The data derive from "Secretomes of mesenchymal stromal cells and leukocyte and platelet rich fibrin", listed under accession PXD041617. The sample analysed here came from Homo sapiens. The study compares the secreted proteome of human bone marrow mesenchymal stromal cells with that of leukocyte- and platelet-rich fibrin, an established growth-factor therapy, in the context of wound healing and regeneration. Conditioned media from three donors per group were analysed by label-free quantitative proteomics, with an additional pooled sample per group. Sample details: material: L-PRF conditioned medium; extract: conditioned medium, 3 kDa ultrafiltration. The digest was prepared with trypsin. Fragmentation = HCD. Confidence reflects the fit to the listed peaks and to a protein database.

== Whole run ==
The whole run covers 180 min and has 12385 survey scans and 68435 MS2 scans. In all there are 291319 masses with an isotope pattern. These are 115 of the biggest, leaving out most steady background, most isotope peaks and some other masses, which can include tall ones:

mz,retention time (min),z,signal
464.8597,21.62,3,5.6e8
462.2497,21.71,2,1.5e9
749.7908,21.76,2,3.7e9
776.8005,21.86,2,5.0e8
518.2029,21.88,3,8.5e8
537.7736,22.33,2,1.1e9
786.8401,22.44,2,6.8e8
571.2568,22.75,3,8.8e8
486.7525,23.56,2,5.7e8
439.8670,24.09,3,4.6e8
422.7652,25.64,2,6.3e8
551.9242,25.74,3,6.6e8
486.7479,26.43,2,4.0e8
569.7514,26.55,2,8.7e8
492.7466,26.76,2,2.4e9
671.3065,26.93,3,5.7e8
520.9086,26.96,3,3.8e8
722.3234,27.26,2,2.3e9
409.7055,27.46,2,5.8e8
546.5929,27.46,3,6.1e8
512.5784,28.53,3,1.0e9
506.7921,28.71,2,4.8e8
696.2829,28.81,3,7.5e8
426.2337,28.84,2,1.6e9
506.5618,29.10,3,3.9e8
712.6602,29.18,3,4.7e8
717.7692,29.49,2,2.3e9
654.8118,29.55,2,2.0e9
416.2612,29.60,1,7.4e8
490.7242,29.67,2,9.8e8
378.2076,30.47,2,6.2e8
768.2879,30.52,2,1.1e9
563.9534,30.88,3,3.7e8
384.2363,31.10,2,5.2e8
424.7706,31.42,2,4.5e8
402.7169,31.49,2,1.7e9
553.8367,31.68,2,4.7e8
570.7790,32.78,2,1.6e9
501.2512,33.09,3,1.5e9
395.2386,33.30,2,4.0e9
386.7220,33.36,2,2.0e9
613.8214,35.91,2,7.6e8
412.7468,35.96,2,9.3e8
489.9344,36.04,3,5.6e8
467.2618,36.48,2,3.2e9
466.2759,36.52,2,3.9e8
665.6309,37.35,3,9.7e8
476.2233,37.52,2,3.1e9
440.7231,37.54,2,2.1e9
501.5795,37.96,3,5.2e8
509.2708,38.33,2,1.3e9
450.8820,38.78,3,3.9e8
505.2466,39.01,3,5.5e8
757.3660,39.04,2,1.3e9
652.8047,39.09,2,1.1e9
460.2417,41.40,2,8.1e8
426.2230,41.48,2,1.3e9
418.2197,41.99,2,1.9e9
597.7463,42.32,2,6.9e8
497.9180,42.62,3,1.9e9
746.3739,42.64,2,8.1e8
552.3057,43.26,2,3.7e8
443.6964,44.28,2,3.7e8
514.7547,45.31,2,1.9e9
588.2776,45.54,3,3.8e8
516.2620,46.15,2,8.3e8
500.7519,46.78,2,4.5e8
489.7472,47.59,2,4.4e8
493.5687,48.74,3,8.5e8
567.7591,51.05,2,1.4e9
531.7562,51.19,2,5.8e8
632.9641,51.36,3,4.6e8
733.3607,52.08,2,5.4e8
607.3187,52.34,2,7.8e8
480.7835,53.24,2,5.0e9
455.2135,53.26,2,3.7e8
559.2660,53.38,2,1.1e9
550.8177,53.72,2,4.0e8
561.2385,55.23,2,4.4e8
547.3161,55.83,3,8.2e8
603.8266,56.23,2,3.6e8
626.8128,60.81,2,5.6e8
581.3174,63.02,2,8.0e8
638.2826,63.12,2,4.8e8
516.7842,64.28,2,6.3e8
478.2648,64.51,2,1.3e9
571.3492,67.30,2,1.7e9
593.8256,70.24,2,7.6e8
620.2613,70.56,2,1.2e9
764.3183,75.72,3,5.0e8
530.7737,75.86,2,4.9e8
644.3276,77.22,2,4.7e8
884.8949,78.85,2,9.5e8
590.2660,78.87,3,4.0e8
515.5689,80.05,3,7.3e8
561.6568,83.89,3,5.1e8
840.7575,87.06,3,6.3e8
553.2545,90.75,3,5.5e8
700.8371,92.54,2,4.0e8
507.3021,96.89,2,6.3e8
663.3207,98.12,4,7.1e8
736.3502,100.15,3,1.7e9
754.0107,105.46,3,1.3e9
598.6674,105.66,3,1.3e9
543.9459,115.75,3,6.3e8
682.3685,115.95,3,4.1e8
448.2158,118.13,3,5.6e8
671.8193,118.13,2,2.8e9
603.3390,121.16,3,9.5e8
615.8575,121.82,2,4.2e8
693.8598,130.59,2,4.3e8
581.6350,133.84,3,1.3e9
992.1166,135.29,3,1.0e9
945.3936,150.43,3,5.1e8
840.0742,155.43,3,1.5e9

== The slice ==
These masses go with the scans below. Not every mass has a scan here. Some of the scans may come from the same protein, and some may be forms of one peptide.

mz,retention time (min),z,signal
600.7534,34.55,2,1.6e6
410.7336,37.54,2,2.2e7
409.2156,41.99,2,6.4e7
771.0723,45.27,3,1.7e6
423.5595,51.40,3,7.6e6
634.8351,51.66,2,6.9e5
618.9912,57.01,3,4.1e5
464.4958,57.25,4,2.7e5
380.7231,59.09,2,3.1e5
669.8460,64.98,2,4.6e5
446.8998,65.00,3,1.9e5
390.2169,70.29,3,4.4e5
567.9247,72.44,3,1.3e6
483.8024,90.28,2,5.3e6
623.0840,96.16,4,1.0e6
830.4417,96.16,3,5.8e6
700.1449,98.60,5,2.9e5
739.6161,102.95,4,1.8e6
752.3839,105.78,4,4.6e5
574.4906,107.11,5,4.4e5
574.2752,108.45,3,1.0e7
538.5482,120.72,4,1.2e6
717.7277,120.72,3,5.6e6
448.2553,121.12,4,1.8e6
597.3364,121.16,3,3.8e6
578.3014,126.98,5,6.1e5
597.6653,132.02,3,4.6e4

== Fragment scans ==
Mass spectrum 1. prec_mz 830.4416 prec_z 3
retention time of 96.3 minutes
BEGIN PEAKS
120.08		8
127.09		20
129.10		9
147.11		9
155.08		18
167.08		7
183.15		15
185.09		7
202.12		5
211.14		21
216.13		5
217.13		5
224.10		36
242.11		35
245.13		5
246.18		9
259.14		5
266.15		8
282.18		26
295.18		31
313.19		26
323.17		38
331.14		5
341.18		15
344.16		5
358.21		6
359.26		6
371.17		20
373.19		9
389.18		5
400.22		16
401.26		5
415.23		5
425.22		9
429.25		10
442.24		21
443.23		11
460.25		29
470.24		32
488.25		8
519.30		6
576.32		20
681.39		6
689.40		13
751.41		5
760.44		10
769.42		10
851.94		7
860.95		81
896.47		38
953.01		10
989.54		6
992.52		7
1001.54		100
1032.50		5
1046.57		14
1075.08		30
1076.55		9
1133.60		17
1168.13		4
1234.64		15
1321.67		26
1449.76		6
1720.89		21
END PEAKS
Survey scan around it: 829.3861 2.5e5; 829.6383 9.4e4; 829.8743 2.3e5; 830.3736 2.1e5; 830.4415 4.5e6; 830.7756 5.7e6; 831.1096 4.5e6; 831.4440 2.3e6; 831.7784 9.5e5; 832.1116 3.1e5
Peaks accounted for: 147.11 y1 | 246.18 y2 | 359.26 y3 | 519.30 y4 | 576.32 y5 | 689.40 y6 | 760.44 y7 | 989.54 y10 | 1046.57 y11 | 1133.60 y12 | 1234.64 y13 | 1321.67 y14 | 1449.76 y15 | 1720.89 y18 | 860.95 y18^2 | 896.47 y19^2 | 953.01 y20^2 | 1001.54 y21^2 | 1075.08 y22^2 | 155.08 b2 | 242.11 b3 | 341.18 b4 | 488.25 b5 | 769.42 b8 | 129.10 y1-18 | 851.94 y18-18^2 | 992.52 y21-18^2 | 224.10 b3-18 | 323.17 b4-18 | 470.24 b5-18 | 751.41 b8-18 | 127.09 a2 | 313.19 a4 | 460.25 a5 | 167.08 internal-PS-18 | 183.15 internal-PL-28 | 185.09 internal-PS | 211.14 internal-PL | 216.13 internal-SK | 217.13 internal-FP-28 | 245.13 internal-FP | 282.18 internal-PLA | 331.14 internal-LGC[Carbamidomethyl] | 358.21 internal-FPL | 373.19 internal-C[Carbamidomethyl]LV | 400.22 internal-PSSK | 429.25 internal-FPLA | 120.08 imm. F
Leading candidate: GPSVFPLAPSSKSTSGGTAALGC[Carbamidomethyl]LVK (0.99)
Protein: Immunoglobulin gamma-1 heavy chain (P0DOX5) (or a close relative)

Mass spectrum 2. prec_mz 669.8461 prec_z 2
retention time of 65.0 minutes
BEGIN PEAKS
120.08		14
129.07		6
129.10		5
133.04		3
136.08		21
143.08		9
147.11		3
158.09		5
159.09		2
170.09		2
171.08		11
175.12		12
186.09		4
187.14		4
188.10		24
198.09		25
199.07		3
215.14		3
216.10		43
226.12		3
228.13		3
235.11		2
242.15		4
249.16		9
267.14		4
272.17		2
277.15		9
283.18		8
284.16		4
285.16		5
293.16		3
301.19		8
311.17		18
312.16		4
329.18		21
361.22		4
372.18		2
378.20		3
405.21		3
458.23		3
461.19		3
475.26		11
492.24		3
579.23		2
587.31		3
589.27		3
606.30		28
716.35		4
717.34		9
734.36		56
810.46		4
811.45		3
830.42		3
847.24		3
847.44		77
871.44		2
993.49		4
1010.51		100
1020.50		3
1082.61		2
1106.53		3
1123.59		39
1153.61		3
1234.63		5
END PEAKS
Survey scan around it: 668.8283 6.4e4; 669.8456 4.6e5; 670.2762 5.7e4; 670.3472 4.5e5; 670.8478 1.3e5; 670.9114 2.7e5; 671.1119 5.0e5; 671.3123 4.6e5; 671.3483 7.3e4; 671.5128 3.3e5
Peaks accounted for: 175.12 y1 | 734.36 y6 | 847.44 y7 | 1010.51 y8 | 1123.59 y9 | 216.10 b2 | 329.18 b3 | 492.24 b4 | 158.09 y1-17 | 716.35 y6-18 | 717.34 y6-17 | 830.42 y7-17 | 198.09 b2-18 | 199.07 b2-17 | 311.17 b3-18 | 312.16 b3-17 | 188.10 a2 | 301.19 a3 | 187.14 internal-TL-28 | 215.14 internal-TL | 228.13 internal-LN | 249.16 internal-LY-28 | 277.15 internal-LY | 378.20 internal-TLY | 136.08 imm. Y
Leading candidate: NTLYLNMNSLR (0.99)
Protein: Immunoglobulin gamma-1 heavy chain (P0DOX5)

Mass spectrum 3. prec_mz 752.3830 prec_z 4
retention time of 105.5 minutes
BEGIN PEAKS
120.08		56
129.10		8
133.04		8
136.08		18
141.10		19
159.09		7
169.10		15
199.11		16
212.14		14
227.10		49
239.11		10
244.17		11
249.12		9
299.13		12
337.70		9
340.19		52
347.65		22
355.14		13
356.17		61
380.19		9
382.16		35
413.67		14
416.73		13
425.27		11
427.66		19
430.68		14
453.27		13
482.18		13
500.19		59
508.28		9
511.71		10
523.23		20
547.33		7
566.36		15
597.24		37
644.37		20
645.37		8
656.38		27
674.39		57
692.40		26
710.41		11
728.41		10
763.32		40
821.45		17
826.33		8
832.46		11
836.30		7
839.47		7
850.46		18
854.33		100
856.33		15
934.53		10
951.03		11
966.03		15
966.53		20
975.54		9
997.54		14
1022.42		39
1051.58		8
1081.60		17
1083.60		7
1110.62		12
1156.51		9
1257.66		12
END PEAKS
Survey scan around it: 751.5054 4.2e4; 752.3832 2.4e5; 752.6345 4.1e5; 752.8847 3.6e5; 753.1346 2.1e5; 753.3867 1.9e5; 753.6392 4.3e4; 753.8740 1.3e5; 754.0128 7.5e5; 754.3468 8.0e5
Peaks accounted for: 244.17 y2 | 728.41 y5 | 239.11 b2 | 500.19 b4 | 597.24 b5 | 299.13 b5^2 | 347.65 b6^2 | 854.33 b7 | 427.66 b7^2 | 1022.42 b9 | 511.71 b9^2 | 129.10 y1-18 | 482.18 b4-18 | 826.33 a7 | 340.19 internal-PEL | 355.14 internal-C[Carbamidomethyl]PP | 453.27 internal-PELL | 508.28 internal-PAPEL | 523.23 internal-PPC[Carbamidomethyl]PA | 120.08 imm. F | 133.04 imm. C(cam)
Leading candidate: THTC[Carbamidomethyl]PPC[Carbamidomethyl]PAPELLGGPSVFLFPPK[Hex]PK (0.35); alternatively something else (0.65)
Protein: Immunoglobulin gamma-1 heavy chain (P0DOX5) (or a close relative), if the peptide is right

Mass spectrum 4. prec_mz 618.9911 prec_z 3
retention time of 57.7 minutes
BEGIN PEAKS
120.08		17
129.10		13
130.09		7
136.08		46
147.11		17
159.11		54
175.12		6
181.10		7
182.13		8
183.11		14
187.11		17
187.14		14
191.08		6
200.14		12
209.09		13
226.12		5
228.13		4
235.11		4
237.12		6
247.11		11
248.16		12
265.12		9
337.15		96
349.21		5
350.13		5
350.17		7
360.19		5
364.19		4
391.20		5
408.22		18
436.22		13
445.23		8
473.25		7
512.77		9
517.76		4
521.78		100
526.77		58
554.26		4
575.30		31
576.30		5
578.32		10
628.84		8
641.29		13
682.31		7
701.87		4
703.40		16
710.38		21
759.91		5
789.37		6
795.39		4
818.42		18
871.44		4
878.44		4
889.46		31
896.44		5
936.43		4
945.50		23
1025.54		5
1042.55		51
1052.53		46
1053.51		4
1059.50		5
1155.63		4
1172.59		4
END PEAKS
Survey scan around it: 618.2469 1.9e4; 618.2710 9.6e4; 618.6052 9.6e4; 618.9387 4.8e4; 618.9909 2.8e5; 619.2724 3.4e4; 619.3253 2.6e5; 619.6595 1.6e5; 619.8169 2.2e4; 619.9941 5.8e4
Peaks accounted for: 147.11 y1 | 248.16 y2 | 945.50 y8 | 473.25 y8^2 | 1042.55 y9 | 521.78 y9^2 | 1155.63 y10 | 578.32 y10^2 | 628.84 y11^2 | 710.38 y12^2 | 759.91 y13^2 | 209.09 b2 | 337.15 b3 | 436.22 b4 | 129.10 y1-18 | 130.09 y1-17 | 512.77 y9-18^2 | 191.08 b2-18 | 682.31 b6-18 | 181.10 a2 | 408.22 a4 | 200.14 internal-QV-28 | 226.12 internal-PQ | 228.13 internal-QV | 237.12 internal-YT-28 | 247.11 internal-YT-18 | 265.12 internal-YT | 364.19 internal-VYT | 391.20 internal-QVY | 136.08 imm. Y
Leading candidate: [Glu->pyro-Glu]-EPQVYTLPPSRDELTK (0.75); alternatively something else (0.25)
Protein: Immunoglobulin gamma-1 heavy chain (P0DOX5) (or a close relative), if the peptide is right

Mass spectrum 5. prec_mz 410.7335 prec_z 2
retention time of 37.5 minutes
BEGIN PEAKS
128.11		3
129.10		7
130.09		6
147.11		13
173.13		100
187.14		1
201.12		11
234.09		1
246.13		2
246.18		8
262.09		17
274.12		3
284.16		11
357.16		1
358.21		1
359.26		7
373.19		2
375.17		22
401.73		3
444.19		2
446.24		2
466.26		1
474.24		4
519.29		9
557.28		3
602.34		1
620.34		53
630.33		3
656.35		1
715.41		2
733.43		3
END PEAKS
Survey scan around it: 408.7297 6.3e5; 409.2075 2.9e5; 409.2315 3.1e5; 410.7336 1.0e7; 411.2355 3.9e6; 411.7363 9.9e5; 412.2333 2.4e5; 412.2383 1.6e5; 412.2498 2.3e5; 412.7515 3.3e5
Peaks accounted for: 147.11 y1 | 246.18 y2 | 359.26 y3 | 519.29 y4 | 620.34 y5 | 733.43 y6 | 201.12 b2 | 129.10 y1-18 | 130.09 y1-17 | 602.34 y5-18 | 715.41 y6-18 | 358.21 y6-18^2 | 284.16 b3-18 | 444.19 b4-18 | 557.28 b5-18 | 656.35 b6-18 | 173.13 a2 | 401.73 p-18^2 | 234.09 internal-TC[Carbamidomethyl]-28 | 262.09 internal-TC[Carbamidomethyl] | 274.12 internal-C[Carbamidomethyl]L | 357.16 internal-LTC[Carbamidomethyl]-18 | 373.19 internal-C[Carbamidomethyl]LV | 375.17 internal-LTC[Carbamidomethyl] | 474.24 internal-TC[Carbamidomethyl]LV
Leading candidate: SLTC[Carbamidomethyl]LVK (0.99)
Protein: Immunoglobulin gamma-1 heavy chain (P0DOX5) (or a close relative)

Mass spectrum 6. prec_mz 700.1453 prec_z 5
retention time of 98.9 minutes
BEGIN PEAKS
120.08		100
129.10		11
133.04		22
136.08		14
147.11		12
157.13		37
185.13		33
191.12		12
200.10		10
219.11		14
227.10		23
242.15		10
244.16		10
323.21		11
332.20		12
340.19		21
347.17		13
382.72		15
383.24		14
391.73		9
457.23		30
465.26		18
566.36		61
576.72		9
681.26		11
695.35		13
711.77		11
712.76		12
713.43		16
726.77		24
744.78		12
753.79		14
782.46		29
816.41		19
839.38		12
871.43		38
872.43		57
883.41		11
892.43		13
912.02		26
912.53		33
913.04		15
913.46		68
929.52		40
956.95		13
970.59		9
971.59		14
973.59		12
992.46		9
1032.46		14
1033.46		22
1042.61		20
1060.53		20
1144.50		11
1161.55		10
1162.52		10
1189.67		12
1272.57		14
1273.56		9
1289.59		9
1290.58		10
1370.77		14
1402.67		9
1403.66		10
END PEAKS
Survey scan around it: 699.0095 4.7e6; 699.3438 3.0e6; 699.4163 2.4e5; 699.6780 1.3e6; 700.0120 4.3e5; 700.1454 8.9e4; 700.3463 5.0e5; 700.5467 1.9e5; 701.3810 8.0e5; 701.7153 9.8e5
Peaks accounted for: 147.11 y1 | 244.16 y2 | 566.36 y5 | 713.43 y6 | 973.59 y8 | 1370.77 y13 | 912.02 y17^2 | 576.72 b8^2 | 753.79 b11^2 | 129.10 y1-18 | 744.78 b11-18^2 | 323.21 internal-PPK | 340.19 internal-PEL | 120.08 imm. F | 133.04 imm. C(cam) | 912.53 y17^2+i
Leading candidate: SC[Carbamidomethyl]DK[Hex]THTC[Carbamidomethyl]PPC[Carbamidomethyl]PAPELLGGPSVFLFPPKPK (0.30); alternatively something else (0.70)
Protein: Immunoglobulin gamma-1 heavy chain (P0DOX5) (or a close relative), if the peptide is right

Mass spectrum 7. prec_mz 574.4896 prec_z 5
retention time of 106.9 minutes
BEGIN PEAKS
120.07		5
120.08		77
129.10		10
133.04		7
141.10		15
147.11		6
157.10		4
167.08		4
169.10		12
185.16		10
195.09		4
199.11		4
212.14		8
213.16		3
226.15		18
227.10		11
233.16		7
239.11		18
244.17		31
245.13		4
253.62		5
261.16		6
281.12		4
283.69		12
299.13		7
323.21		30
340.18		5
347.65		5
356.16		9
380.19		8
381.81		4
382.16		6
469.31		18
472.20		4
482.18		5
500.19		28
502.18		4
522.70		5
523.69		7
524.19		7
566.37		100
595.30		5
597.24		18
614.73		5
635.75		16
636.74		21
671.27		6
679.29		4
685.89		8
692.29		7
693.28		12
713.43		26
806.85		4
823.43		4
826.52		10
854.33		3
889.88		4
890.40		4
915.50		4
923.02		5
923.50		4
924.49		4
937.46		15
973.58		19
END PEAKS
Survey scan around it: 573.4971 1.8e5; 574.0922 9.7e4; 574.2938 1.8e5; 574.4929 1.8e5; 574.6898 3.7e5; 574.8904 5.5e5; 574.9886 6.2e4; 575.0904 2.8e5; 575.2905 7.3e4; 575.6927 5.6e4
Peaks accounted for: 147.11 y1 | 244.17 y2 | 469.31 y4 | 566.37 y5 | 283.69 y5^2 | 713.43 y6 | 826.52 y7 | 973.58 y8 | 685.89 y13^2 | 239.11 b2 | 500.19 b4 | 597.24 b5 | 299.13 b5^2 | 347.65 b6^2 | 854.33 b7 | 636.74 b11^2 | 693.28 b12^2 | 806.85 b15^2 | 129.10 y1-18 | 226.15 y2-18 | 482.18 b4-18 | 889.88 b17-18^2 | 472.20 a4 | 141.10 internal-PA-28 | 169.10 internal-PA | 233.16 internal-FL-28 | 245.13 internal-FP | 261.16 internal-FL | 323.21 internal-PPK | 120.08 imm. F | 133.04 imm. C(cam)
Leading candidate: THTC[Carbamidomethyl]PPC[Carbamidomethyl]PAPELLGGPSVFLFPPKPK with an aluminium ion in place of three protons (+23.958 Da) (unlocalised) (0.90)
Protein: Immunoglobulin gamma-1 heavy chain (P0DOX5) (or a close relative)

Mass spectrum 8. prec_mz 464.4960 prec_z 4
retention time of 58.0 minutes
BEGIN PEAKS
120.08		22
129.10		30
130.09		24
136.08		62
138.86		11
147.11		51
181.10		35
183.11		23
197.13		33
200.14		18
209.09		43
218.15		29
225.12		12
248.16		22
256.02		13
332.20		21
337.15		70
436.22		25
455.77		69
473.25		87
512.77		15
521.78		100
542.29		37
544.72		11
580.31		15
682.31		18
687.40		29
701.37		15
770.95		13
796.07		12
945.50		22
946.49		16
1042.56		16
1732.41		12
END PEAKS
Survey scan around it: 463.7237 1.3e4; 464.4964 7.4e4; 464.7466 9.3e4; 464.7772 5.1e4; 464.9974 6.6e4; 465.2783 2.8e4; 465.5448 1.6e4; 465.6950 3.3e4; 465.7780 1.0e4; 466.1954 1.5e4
Peaks accounted for: none made
Leading candidate: not identified

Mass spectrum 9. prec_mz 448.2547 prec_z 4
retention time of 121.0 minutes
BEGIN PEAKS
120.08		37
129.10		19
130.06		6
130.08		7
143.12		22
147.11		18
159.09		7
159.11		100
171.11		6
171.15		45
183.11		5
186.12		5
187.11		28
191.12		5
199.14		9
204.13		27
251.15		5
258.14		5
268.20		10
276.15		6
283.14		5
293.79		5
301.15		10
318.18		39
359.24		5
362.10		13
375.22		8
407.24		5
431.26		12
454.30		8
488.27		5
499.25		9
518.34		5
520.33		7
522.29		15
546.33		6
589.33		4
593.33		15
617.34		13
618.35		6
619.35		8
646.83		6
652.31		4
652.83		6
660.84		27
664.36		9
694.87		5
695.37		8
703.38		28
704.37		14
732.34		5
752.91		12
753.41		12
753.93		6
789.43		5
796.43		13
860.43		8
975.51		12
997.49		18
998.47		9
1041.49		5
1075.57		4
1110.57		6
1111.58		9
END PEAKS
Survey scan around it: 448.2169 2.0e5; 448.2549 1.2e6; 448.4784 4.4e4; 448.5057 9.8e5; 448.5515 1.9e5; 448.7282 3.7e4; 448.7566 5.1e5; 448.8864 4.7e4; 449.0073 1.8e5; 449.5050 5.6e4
Peaks accounted for: 147.11 y1 | 204.13 y2 | 318.18 y3 | 431.26 y4 | 617.34 y5 | 860.43 y7 | 997.49 y8 | 499.25 y8^2 | 1110.57 y9 | 646.83 y11^2 | 703.38 y12^2 | 752.91 y13^2 | 796.43 y14^2 | 199.14 b2 | 129.10 y1-18 | 130.08 y1-17 | 186.12 y2-18 | 187.11 y2-17 | 301.15 y3-17 | 694.87 y12-17^2 | 171.15 a2 | 159.09 imm. W | 753.41 y13^2+i
Leading candidate: VVSVLT[Dehydrated]VLHQDWLNGK (0.85); alternatively something else (0.15)
Protein: Immunoglobulin gamma-1 heavy chain (P0DOX5) (or a close relative)

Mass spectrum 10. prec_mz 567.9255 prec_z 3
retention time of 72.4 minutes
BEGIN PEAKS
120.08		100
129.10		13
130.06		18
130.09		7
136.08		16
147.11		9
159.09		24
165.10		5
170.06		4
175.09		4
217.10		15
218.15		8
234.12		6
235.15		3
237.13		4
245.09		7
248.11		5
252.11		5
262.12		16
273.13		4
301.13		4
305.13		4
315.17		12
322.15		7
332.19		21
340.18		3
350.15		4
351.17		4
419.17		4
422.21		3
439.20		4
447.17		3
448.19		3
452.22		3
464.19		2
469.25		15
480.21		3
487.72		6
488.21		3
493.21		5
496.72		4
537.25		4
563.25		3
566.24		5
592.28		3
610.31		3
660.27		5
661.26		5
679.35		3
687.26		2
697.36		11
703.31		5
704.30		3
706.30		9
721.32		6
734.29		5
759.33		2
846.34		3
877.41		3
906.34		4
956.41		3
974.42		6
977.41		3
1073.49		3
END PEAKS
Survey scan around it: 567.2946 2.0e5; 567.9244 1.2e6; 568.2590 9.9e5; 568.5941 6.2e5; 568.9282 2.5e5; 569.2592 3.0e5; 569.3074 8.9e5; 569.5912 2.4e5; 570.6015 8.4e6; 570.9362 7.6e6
Peaks accounted for: none made
Leading candidate: not identified

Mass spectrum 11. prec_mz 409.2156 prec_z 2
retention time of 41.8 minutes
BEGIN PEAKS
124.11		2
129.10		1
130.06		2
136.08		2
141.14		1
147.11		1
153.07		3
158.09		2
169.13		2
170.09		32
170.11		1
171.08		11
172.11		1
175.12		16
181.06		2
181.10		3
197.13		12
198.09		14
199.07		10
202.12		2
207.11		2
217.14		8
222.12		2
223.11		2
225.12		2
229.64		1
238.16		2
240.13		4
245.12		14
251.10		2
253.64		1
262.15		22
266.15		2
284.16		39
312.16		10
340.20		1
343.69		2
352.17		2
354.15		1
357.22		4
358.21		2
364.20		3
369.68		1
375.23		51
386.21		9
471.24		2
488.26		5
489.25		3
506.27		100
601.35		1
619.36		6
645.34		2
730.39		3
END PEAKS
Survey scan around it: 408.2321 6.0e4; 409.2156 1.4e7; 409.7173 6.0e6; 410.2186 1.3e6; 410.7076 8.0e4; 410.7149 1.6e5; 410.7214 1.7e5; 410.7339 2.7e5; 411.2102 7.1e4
Peaks accounted for: 175.12 y1 | 262.15 y2 | 375.23 y3 | 506.27 y4 | 253.64 y4^2 | 619.36 y5 | 199.07 b2 | 312.16 b3 | 158.09 y1-17 | 245.12 y2-17 | 357.22 y3-18 | 358.21 y3-17 | 488.26 y4-18 | 489.25 y4-17 | 601.35 y5-18 | 181.06 b2-18 | 171.08 a2 | 284.16 a3 | 169.13 internal-T[Dehydrated]L-28 | 197.13 internal-T[Dehydrated]L
Leading candidate: DT[Dehydrated]LMISR (0.50); alternatively D[Dehydrated]TLMISR (0.35)
The fragments leave the site open.
Protein: Immunoglobulin gamma-1 heavy chain (P0DOX5) (or a close relative)

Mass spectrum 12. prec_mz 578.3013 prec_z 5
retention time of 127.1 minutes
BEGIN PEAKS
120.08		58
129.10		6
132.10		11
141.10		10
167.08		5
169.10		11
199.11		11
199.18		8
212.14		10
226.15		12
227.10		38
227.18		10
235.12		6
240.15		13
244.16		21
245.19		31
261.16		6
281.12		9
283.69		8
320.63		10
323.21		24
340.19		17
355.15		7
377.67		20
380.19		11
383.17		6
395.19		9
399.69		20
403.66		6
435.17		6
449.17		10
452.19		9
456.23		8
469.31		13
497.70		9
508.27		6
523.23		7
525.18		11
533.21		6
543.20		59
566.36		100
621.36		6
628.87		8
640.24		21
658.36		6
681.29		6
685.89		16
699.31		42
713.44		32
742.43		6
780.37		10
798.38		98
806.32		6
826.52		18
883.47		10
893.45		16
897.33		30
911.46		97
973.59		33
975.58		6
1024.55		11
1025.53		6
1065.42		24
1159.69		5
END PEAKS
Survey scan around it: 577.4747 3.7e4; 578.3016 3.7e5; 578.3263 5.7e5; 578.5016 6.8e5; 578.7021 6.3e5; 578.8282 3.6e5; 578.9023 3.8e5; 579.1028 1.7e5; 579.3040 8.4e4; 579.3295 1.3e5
Relative to scan 7, the neutral mass is about 19.06 Da heavier. The peaks in common include scan 7's y2, y4, y5, y5^2, y6, y7, y8 and y13^2.
Peaks accounted for: 244.16 y2 | 469.31 y4 | 566.36 y5 | 283.69 y5^2 | 713.44 y6 | 826.52 y7 | 973.59 y8 | 1159.69 y10 | 628.87 y11^2 | 685.89 y13^2 | 742.43 y14^2 | 383.17 b3 | 543.20 b4 | 640.24 b5 | 320.63 b5^2 | 897.33 b7 | 449.17 b7^2 | 497.70 b8^2 | 1065.42 b9 | 533.21 b9^2 | 129.10 y1-18 | 226.15 y2-18 | 525.18 b4-18 | 141.10 internal-PA-28 | 169.10 internal-PA | 199.11 internal-PE-28 | 227.10 internal-PE | 261.16 internal-FL | 323.21 internal-PPK | 340.19 internal-PEL | 395.19 internal-PAPE | 508.27 internal-PAPEL | 523.23 internal-PPC[Carbamidomethyl]PA | 621.36 internal-PAPELL | 120.08 imm. F
Leading candidate: [Carbamyl]-THTC[Carbamidomethyl]PPC[Carbamidomethyl]PAPELLGGPSVFLFPPKPK (0.85); alternatively something else (0.15)
Protein: Immunoglobulin gamma-1 heavy chain (P0DOX5) (or a close relative)

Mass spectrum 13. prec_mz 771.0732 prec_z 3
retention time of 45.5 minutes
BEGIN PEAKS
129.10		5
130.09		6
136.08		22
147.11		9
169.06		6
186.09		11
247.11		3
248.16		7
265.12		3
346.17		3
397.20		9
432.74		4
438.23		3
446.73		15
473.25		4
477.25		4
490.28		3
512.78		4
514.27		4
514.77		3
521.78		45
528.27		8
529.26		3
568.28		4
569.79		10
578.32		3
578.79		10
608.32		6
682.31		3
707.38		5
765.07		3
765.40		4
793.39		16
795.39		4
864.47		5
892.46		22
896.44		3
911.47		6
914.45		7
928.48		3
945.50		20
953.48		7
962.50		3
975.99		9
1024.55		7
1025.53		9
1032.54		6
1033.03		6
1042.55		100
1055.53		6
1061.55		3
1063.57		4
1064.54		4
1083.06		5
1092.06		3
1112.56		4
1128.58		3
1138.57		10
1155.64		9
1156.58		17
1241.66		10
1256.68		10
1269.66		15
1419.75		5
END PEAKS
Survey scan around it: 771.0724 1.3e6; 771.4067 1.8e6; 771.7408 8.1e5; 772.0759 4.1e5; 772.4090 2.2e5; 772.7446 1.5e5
Peaks accounted for: 147.11 y1 | 248.16 y2 | 490.28 y4 | 945.50 y8 | 473.25 y8^2 | 1042.55 y9 | 521.78 y9^2 | 1155.64 y10 | 578.32 y10^2 | 1256.68 y11 | 1419.75 y12 | 1063.57 y18^2 | 186.09 b2 | 568.28 b5 | 793.39 b7 | 397.20 b7^2 | 892.46 b8 | 446.73 b8^2 | 1055.53 b9 | 528.27 b9^2 | 1156.58 b10 | 578.79 b10^2 | 1269.66 b11 | 911.47 b16^2 | 975.99 b17^2 | 1083.06 b19^2 | 129.10 y1-18 | 130.09 y1-17 | 928.48 y8-17 | 1024.55 y9-18 | 1025.53 y9-17 | 512.78 y9-18^2 | 169.06 b2-17 | 438.23 b8-17^2 | 1138.57 b10-18 | 569.79 b10-18^2 | 864.47 a8 | 1128.58 a10 | 1241.66 a11 | 765.07 p-18^3 | 765.40 p-17^3 | 247.11 internal-YT-18 | 265.12 internal-YT | 608.32 internal-PREPQ | 682.31 internal-PPSRDE | 707.38 internal-PREPQV | 136.08 imm. Y
Leading candidate: GQPREPQVYTLPPSRDELTK (0.99)
Protein: Immunoglobulin gamma-1 heavy chain (P0DOX5) (or a close relative)

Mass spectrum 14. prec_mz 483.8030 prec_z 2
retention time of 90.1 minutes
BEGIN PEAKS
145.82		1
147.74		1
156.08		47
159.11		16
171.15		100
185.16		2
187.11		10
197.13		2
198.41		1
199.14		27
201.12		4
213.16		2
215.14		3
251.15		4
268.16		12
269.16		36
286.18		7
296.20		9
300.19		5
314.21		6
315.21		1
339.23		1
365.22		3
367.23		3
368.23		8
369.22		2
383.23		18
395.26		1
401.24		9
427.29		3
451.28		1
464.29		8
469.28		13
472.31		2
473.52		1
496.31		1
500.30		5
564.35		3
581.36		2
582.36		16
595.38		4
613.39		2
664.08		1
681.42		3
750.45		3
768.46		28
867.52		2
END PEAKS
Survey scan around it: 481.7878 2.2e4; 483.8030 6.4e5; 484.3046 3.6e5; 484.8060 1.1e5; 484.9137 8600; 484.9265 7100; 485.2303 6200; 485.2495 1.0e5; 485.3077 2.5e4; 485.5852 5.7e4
Peaks accounted for: 156.08 y1 | 269.16 y2 | 368.23 y3 | 469.28 y4 | 582.36 y5 | 681.42 y6 | 768.46 y7 | 867.52 y8 | 199.14 b2 | 286.18 b3 | 251.15 y2-18 | 564.35 y5-18 | 750.45 y7-18 | 268.16 b3-18 | 581.36 b6-18 | 171.15 a2 | 159.11 internal-VS-28 | 185.16 internal-VL-28 | 187.11 internal-VS | 197.13 internal-LT-18 | 201.12 internal-TV | 213.16 internal-VL | 215.14 internal-LT | 296.20 internal-VLT-18 | 300.19 internal-SVL | 314.21 internal-VLT | 401.24 internal-SVLT | 427.29 internal-LTVL
Leading candidate: VVSVLTVLH (0.99)
Protein: Immunoglobulin gamma-1 heavy chain (P0DOX5) (or a close relative)

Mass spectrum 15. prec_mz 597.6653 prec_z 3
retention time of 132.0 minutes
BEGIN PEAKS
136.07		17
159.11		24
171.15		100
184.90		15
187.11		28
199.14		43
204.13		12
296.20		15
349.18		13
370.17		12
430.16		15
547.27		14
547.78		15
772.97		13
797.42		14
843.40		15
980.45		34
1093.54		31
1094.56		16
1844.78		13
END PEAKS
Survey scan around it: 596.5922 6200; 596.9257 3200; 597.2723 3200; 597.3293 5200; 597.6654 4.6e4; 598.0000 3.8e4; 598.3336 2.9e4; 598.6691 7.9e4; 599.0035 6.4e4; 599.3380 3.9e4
Peaks accounted for: 204.13 y2 | 980.45 y8 | 1093.54 y9 | 547.27 y9^2 | 199.14 b2 | 187.11 y2-17 | 171.15 a2 | 547.78 y9^2+i
Leading candidate: VVSVLTVLHQDWLN[Ammonia-loss]GK (0.25); alternatively VVSVLTVLHQ[Ammonia-loss]DWLNGK (0.15); alternatively something else (0.60)
The fragments leave the site open.
Protein: Immunoglobulin gamma-1 heavy chain (P0DOX5) (or a close relative), if the peptide is right

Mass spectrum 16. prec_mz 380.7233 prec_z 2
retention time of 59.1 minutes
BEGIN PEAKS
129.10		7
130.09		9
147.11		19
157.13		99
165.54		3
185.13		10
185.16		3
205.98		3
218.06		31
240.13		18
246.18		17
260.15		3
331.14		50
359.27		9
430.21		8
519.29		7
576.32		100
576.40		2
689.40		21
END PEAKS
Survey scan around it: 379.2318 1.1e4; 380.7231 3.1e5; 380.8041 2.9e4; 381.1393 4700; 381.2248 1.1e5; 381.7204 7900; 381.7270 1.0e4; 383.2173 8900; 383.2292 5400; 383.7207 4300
Against scan 1, this peptide measures about 1728.87 Da lighter. Recurring here: scan 1's y1, y2, y3, y4, y5 and y6.
Peaks accounted for: 147.11 y1 | 246.18 y2 | 359.27 y3 | 519.29 y4 | 260.15 y4^2 | 576.32 y5 | 689.40 y6 | 185.13 b2 | 129.10 y1-18 | 130.09 y1-17 | 157.13 a2 | 218.06 internal-GC[Carbamidomethyl] | 331.14 internal-LGC[Carbamidomethyl] | 430.21 internal-GC[Carbamidomethyl]LV
Leading candidate: ALGC[Carbamidomethyl]LVK (0.99)
Protein: Immunoglobulin gamma-1 heavy chain (P0DOX5) (or a close relative)

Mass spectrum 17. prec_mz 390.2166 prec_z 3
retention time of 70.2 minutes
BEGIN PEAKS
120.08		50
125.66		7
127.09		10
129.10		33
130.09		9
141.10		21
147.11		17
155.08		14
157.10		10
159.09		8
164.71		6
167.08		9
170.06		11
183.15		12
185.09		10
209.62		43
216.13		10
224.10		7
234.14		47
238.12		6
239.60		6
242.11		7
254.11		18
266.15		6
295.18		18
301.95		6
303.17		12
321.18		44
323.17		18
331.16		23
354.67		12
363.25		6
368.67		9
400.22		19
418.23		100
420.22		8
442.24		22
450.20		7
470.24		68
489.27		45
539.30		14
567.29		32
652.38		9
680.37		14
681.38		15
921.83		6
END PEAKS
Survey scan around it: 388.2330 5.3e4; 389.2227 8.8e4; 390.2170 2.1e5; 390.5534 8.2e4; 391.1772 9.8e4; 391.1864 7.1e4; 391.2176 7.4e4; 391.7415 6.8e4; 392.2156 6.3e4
Peaks accounted for: none made
Leading candidate: no peptide assigned

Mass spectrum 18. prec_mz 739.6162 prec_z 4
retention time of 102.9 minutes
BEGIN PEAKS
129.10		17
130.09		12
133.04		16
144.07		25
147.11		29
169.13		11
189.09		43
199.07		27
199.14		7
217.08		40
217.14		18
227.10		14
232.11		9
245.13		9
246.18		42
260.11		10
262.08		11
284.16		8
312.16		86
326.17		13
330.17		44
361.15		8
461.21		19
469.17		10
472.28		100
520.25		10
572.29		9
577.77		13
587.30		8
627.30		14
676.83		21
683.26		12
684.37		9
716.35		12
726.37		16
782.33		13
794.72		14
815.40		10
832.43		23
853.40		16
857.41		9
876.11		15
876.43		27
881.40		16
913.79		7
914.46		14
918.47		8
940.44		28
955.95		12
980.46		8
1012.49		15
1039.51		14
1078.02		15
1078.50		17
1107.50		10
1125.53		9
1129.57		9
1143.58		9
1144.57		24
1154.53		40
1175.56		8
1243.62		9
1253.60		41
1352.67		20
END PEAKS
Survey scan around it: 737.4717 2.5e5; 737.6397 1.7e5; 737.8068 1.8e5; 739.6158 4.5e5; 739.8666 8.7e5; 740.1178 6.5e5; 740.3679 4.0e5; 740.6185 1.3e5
Peaks accounted for: 147.11 y1 | 246.18 y2 | 472.28 y4 | 587.30 y5 | 716.35 y6 | 853.40 y7 | 940.44 y8 | 1039.51 y9 | 520.25 y9^2 | 1154.53 y10 | 577.77 y10^2 | 1253.60 y11 | 627.30 y11^2 | 1352.67 y12 | 676.83 y12^2 | 726.37 y13^2 | 794.72 y21^3 | 876.11 y23^3 | 913.79 y24^3 | 217.08 b2 | 330.17 b3 | 461.21 b4 | 918.47 b8 | 1144.57 b10 | 1243.62 b11 | 129.10 y1-18 | 130.09 y1-17 | 199.07 b2-18 | 312.16 b3-18 | 189.09 a2 | 199.14 internal-VV | 217.14 internal-LM-28 | 227.10 internal-PE | 232.11 internal-C[Carbamidomethyl]V-28 | 245.13 internal-LM | 260.11 internal-C[Carbamidomethyl]V | 262.08 internal-TC[Carbamidomethyl] | 326.17 internal-PEV | 361.15 internal-VTC[Carbamidomethyl] | 469.17 internal-SHED | 133.04 imm. C(cam)
Leading candidate: DTLMISRTPEVTC[Carbamidomethyl]VVVDVSHEDPEVK (0.99)
Protein: Immunoglobulin gamma-1 heavy chain (P0DOX5) (or a close relative)

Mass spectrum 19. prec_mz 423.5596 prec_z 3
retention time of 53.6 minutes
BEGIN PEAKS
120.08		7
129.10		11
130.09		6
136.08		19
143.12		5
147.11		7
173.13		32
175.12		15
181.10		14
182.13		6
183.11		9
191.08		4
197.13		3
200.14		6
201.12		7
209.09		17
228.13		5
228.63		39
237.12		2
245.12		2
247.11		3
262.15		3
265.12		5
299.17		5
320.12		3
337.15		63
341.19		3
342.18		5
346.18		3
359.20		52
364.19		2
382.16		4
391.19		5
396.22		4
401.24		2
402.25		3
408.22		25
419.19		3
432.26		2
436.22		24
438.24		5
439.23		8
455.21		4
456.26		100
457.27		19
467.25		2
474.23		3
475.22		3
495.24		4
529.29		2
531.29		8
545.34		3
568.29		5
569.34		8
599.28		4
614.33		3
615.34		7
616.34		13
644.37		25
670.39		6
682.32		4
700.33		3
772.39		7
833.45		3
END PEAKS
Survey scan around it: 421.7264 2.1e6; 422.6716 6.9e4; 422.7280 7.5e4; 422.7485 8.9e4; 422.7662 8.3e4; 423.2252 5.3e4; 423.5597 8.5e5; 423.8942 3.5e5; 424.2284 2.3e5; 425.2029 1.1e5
Peaks accounted for: 175.12 y1 | 262.15 y2 | 359.20 y3 | 456.26 y4 | 228.63 y4^2 | 569.34 y5 | 670.39 y6 | 833.45 y7 | 209.09 b2 | 337.15 b3 | 436.22 b4 | 599.28 b5 | 700.33 b6 | 245.12 y2-17 | 341.19 y3-18 | 342.18 y3-17 | 438.24 y4-18 | 439.23 y4-17 | 408.22 y7-18^2 | 191.08 b2-18 | 320.12 b3-17 | 419.19 b4-17 | 682.32 b6-18 | 181.10 a2 | 200.14 internal-QV-28 | 228.13 internal-QV | 237.12 internal-YT-28 | 247.11 internal-YT-18 | 265.12 internal-YT | 346.18 internal-VYT-18 | 364.19 internal-VYT | 391.19 internal-QVY | 136.08 imm. Y
Leading candidate: [Glu->pyro-Glu]-EPQVYTLPPSR (0.75); alternatively something else (0.25)
Protein: Immunoglobulin gamma-1 heavy chain (P0DOX5) (or a close relative), if the peptide is right

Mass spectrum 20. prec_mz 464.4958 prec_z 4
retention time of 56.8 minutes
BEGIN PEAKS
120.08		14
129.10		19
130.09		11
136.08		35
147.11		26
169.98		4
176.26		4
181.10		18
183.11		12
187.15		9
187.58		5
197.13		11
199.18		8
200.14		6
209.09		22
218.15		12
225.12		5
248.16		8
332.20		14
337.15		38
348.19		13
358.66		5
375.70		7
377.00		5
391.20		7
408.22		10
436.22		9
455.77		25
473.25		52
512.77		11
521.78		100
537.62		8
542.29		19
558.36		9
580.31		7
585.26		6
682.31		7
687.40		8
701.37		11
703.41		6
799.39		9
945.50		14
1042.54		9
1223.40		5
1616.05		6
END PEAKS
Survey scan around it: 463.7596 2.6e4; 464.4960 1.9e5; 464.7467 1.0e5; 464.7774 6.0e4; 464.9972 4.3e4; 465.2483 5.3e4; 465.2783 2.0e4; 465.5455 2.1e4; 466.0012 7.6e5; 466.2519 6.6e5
Peaks accounted for: 147.11 y1 | 248.16 y2 | 945.50 y8 | 473.25 y8^2 | 1042.54 y9 | 521.78 y9^2 | 348.19 y9^3 | 209.09 b2 | 337.15 b3 | 436.22 b4 | 129.10 y1-18 | 130.09 y1-17 | 512.77 y9-18^2 | 701.37 y12-18^2 | 181.10 a2 | 408.22 a4 | 391.20 internal-QVY | 585.26 internal-PSRDE | 136.08 imm. Y
Leading candidate: [Glu->pyro-Glu]-EPQVYTLPPSRDELTK (0.30); alternatively something else (0.70)
Protein: Immunoglobulin gamma-1 heavy chain (P0DOX5) (or a close relative), if the peptide is right

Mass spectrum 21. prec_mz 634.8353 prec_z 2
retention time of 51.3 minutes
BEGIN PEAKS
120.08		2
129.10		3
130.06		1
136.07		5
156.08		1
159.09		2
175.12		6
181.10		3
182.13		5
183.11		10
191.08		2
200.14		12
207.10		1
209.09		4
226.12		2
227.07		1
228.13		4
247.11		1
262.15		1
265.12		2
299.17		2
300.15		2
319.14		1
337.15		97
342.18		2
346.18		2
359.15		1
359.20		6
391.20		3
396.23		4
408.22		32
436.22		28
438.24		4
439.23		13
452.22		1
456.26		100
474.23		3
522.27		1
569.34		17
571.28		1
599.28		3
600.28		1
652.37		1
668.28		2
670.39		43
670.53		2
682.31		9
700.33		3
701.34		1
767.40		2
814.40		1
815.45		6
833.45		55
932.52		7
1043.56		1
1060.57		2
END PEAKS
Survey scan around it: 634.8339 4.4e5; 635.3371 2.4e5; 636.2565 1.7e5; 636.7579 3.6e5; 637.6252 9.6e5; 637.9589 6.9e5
Peaks accounted for: 175.12 y1 | 262.15 y2 | 359.20 y3 | 456.26 y4 | 569.34 y5 | 670.39 y6 | 833.45 y7 | 932.52 y8 | 1060.57 y9 | 209.09 b2 | 337.15 b3 | 436.22 b4 | 599.28 b5 | 700.33 b6 | 342.18 y3-17 | 438.24 y4-18 | 439.23 y4-17 | 652.37 y6-18 | 815.45 y7-18 | 408.22 y7-18^2 | 191.08 b2-18 | 319.14 b3-18 | 682.31 b6-18 | 181.10 a2 | 571.28 a5 | 200.14 internal-QV-28 | 226.12 internal-PQ | 228.13 internal-QV | 247.11 internal-YT-18 | 265.12 internal-YT | 391.20 internal-QVY | 136.07 imm. Y
Leading candidate: [Glu->pyro-Glu]-EPQVYTLPPSR (0.75); alternatively something else (0.25)
Protein: Immunoglobulin gamma-1 heavy chain (P0DOX5) (or a close relative), if the peptide is right

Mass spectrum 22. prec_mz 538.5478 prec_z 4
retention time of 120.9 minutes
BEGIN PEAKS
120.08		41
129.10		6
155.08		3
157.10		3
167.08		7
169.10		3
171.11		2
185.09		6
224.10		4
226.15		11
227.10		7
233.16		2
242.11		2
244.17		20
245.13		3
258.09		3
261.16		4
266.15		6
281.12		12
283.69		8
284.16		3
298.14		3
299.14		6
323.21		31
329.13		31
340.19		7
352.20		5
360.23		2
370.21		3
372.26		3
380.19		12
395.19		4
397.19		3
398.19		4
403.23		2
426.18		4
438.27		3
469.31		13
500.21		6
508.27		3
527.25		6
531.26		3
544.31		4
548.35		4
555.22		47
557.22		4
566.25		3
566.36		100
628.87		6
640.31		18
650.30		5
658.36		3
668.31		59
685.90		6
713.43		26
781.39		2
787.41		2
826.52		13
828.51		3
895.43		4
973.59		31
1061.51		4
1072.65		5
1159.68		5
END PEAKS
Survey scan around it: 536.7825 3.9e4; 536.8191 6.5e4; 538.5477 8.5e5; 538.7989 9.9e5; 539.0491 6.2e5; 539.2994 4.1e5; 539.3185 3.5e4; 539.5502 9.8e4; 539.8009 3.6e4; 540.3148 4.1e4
Against scan 7, this peptide measures about 717.25 Da lighter. Recurring here: that scan's y2, y4, y5, y5^2, y6, y7, y8 and y13^2.
Peaks accounted for: 244.17 y2 | 372.26 y3 | 469.31 y4 | 566.36 y5 | 283.69 y5^2 | 713.43 y6 | 826.52 y7 | 973.59 y8 | 1072.65 y9 | 1159.68 y10 | 628.87 y11^2 | 685.90 y13^2 | 258.09 b2 | 329.13 b3 | 426.18 b4 | 555.22 b5 | 668.31 b6 | 781.39 b7 | 895.43 b9 | 129.10 y1-18 | 226.15 y2-18 | 650.30 b6-18 | 1061.51 b11-18 | 640.31 a6 | 155.08 internal-GP | 157.10 internal-PS-28 | 167.08 internal-PS-18 | 169.10 internal-PA | 171.11 internal-LG | 185.09 internal-PS | 224.10 internal-GPS-18 | 227.10 internal-PE | 233.16 internal-FL-28 | 242.11 internal-GPS | 245.13 internal-FP | 261.16 internal-FL | 266.15 internal-PAP | 298.14 internal-APE | 299.14 internal-GGPS | 323.21 internal-PPK | 340.19 internal-PEL | 360.23 internal-VFL | 395.19 internal-PAPE | 508.27 internal-PAPEL | 120.08 imm. F
Leading candidate: C[Carbamidomethyl]PAPELLGGPSVFLFPPKPK (0.99)
Protein: Immunoglobulin gamma-1 heavy chain (P0DOX5) (or a close relative)

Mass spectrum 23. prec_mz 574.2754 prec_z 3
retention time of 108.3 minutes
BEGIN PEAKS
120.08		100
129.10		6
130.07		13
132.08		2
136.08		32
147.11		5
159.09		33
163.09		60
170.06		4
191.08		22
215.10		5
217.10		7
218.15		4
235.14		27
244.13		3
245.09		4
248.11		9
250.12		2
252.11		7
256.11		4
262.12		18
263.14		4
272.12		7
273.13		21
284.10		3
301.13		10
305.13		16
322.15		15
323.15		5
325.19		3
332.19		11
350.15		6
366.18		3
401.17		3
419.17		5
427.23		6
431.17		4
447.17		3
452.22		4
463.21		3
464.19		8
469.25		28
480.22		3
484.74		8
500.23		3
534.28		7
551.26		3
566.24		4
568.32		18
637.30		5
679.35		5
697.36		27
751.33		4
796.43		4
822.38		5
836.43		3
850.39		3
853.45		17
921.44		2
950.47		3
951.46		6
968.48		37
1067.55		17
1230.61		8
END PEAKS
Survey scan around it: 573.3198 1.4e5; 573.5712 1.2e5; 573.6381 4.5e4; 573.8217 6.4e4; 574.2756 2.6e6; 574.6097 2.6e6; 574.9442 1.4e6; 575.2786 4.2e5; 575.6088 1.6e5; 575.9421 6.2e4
Peaks accounted for: 147.11 y1 | 218.15 y2 | 332.19 y3 | 469.25 y4 | 568.32 y5 | 697.36 y6 | 796.43 y7 | 853.45 y8 | 427.23 y8^2 | 968.48 y9 | 484.74 y9^2 | 1067.55 y10 | 534.28 y10^2 | 1230.61 y11 | 191.08 b1 | 305.13 b2 | 129.10 y1-18 | 452.22 y4-17 | 679.35 y6-18 | 836.43 y8-17 | 950.47 y9-18 | 951.46 y9-17 | 163.09 a1 | 463.21 a3 | 215.10 internal-VD | 235.14 internal-YV-28 | 252.11 internal-HN | 263.14 internal-YV | 272.12 internal-VDG | 273.13 internal-NW-28 | 301.13 internal-NW | 322.15 internal-WY-28 | 350.15 internal-WY | 366.18 internal-EVH | 401.17 internal-DGVE | 464.19 internal-NWY | 480.22 internal-EVHN | 120.08 imm. F | 136.08 imm. Y | 159.09 imm. W
Leading candidate: [Carbamyl]-FNWYVDGVEVHNAK (0.65); alternatively something else (0.35)
Protein: Immunoglobulin gamma-1 heavy chain (P0DOX5) (or a close relative), if the peptide is right

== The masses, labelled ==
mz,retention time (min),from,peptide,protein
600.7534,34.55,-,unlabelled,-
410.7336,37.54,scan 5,SLTC[Carbamidomethyl]LVK,Immunoglobulin gamma-1 heavy chain (P0DOX5) (or a close relative)
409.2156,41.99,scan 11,DT[Dehydrated]LMISR (site uncertain),Immunoglobulin gamma-1 heavy chain (P0DOX5) (or a close relative)
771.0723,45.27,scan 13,GQPREPQVYTLPPSRDELTK,Immunoglobulin gamma-1 heavy chain (P0DOX5) (or a close relative)
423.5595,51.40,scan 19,[Glu->pyro-Glu]-EPQVYTLPPSR (uncertain),"Immunoglobulin gamma-1 heavy chain (P0DOX5) (or a close relative), if the peptide is right"
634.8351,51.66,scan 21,[Glu->pyro-Glu]-EPQVYTLPPSR (uncertain),"Immunoglobulin gamma-1 heavy chain (P0DOX5) (or a close relative), if the peptide is right"
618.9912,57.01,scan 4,[Glu->pyro-Glu]-EPQVYTLPPSRDELTK (uncertain),"Immunoglobulin gamma-1 heavy chain (P0DOX5) (or a close relative), if the peptide is right"
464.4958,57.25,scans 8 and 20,[Glu->pyro-Glu]-EPQVYTLPPSRDELTK (only a guess),"Immunoglobulin gamma-1 heavy chain (P0DOX5) (or a close relative), if the peptide is right"
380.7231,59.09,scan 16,ALGC[Carbamidomethyl]LVK,Immunoglobulin gamma-1 heavy chain (P0DOX5) (or a close relative)
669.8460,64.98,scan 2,NTLYLNMNSLR,Immunoglobulin gamma-1 heavy chain (P0DOX5)
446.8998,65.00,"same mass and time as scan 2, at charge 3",NTLYLNMNSLR,Immunoglobulin gamma-1 heavy chain (P0DOX5)
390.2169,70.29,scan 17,unlabelled,-
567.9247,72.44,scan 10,unlabelled,-
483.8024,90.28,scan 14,VVSVLTVLH,Immunoglobulin gamma-1 heavy chain (P0DOX5) (or a close relative)
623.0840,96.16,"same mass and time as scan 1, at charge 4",GPSVFPLAPSSKSTSGGTAALGC[Carbamidomethyl]LVK,Immunoglobulin gamma-1 heavy chain (P0DOX5) (or a close relative)
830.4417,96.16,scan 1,GPSVFPLAPSSKSTSGGTAALGC[Carbamidomethyl]LVK,Immunoglobulin gamma-1 heavy chain (P0DOX5) (or a close relative)
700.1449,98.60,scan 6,SC[Carbamidomethyl]DK[Hex]THTC[Carbamidomethyl]PPC[Carbamidomethyl]PAPELLGGPSVFLFPPKPK (only a guess),"Immunoglobulin gamma-1 heavy chain (P0DOX5) (or a close relative), if the peptide is right"
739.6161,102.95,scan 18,DTLMISRTPEVTC[Carbamidomethyl]VVVDVSHEDPEVK,Immunoglobulin gamma-1 heavy chain (P0DOX5) (or a close relative)
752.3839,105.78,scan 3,THTC[Carbamidomethyl]PPC[Carbamidomethyl]PAPELLGGPSVFLFPPK[Hex]PK (only a guess),"Immunoglobulin gamma-1 heavy chain (P0DOX5) (or a close relative), if the peptide is right"
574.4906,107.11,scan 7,THTC[Carbamidomethyl]PPC[Carbamidomethyl]PAPELLGGPSVFLFPPKPK with an aluminium ion in place of three protons (+23.958 Da); the site is not settled,Immunoglobulin gamma-1 heavy chain (P0DOX5) (or a close relative)
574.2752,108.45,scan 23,[Carbamyl]-FNWYVDGVEVHNAK (uncertain),"Immunoglobulin gamma-1 heavy chain (P0DOX5) (or a close relative), if the peptide is right"
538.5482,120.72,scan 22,C[Carbamidomethyl]PAPELLGGPSVFLFPPKPK,Immunoglobulin gamma-1 heavy chain (P0DOX5) (or a close relative)
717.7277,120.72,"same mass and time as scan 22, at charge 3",C[Carbamidomethyl]PAPELLGGPSVFLFPPKPK,Immunoglobulin gamma-1 heavy chain (P0DOX5) (or a close relative)
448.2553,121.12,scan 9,VVSVLT[Dehydrated]VLHQDWLNGK,Immunoglobulin gamma-1 heavy chain (P0DOX5) (or a close relative)
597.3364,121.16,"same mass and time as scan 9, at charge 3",VVSVLT[Dehydrated]VLHQDWLNGK,Immunoglobulin gamma-1 heavy chain (P0DOX5) (or a close relative)
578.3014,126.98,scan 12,[Carbamyl]-THTC[Carbamidomethyl]PPC[Carbamidomethyl]PAPELLGGPSVFLFPPKPK,Immunoglobulin gamma-1 heavy chain (P0DOX5) (or a close relative)
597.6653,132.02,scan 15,VVSVLTVLHQDWLN[Ammonia-loss]GK (only a guess),"Immunoglobulin gamma-1 heavy chain (P0DOX5) (or a close relative), if the peptide is right"

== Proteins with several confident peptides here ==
- Scans 1, 2, 5, 7, 9, 11, 12, 13, 14, 16, 18 and 22: 11 peptides of Immunoglobulin gamma-1 heavy chain (P0DOX5). These scans cover residues 77-87, 124-149, 225-276, 304-319, 343-362 and 366-372 of its 449 residues. 10 of the peptides could also come from a close relative. Scans 3, 4, 6, 15, 19, 20, 21 and 23 may belong here too.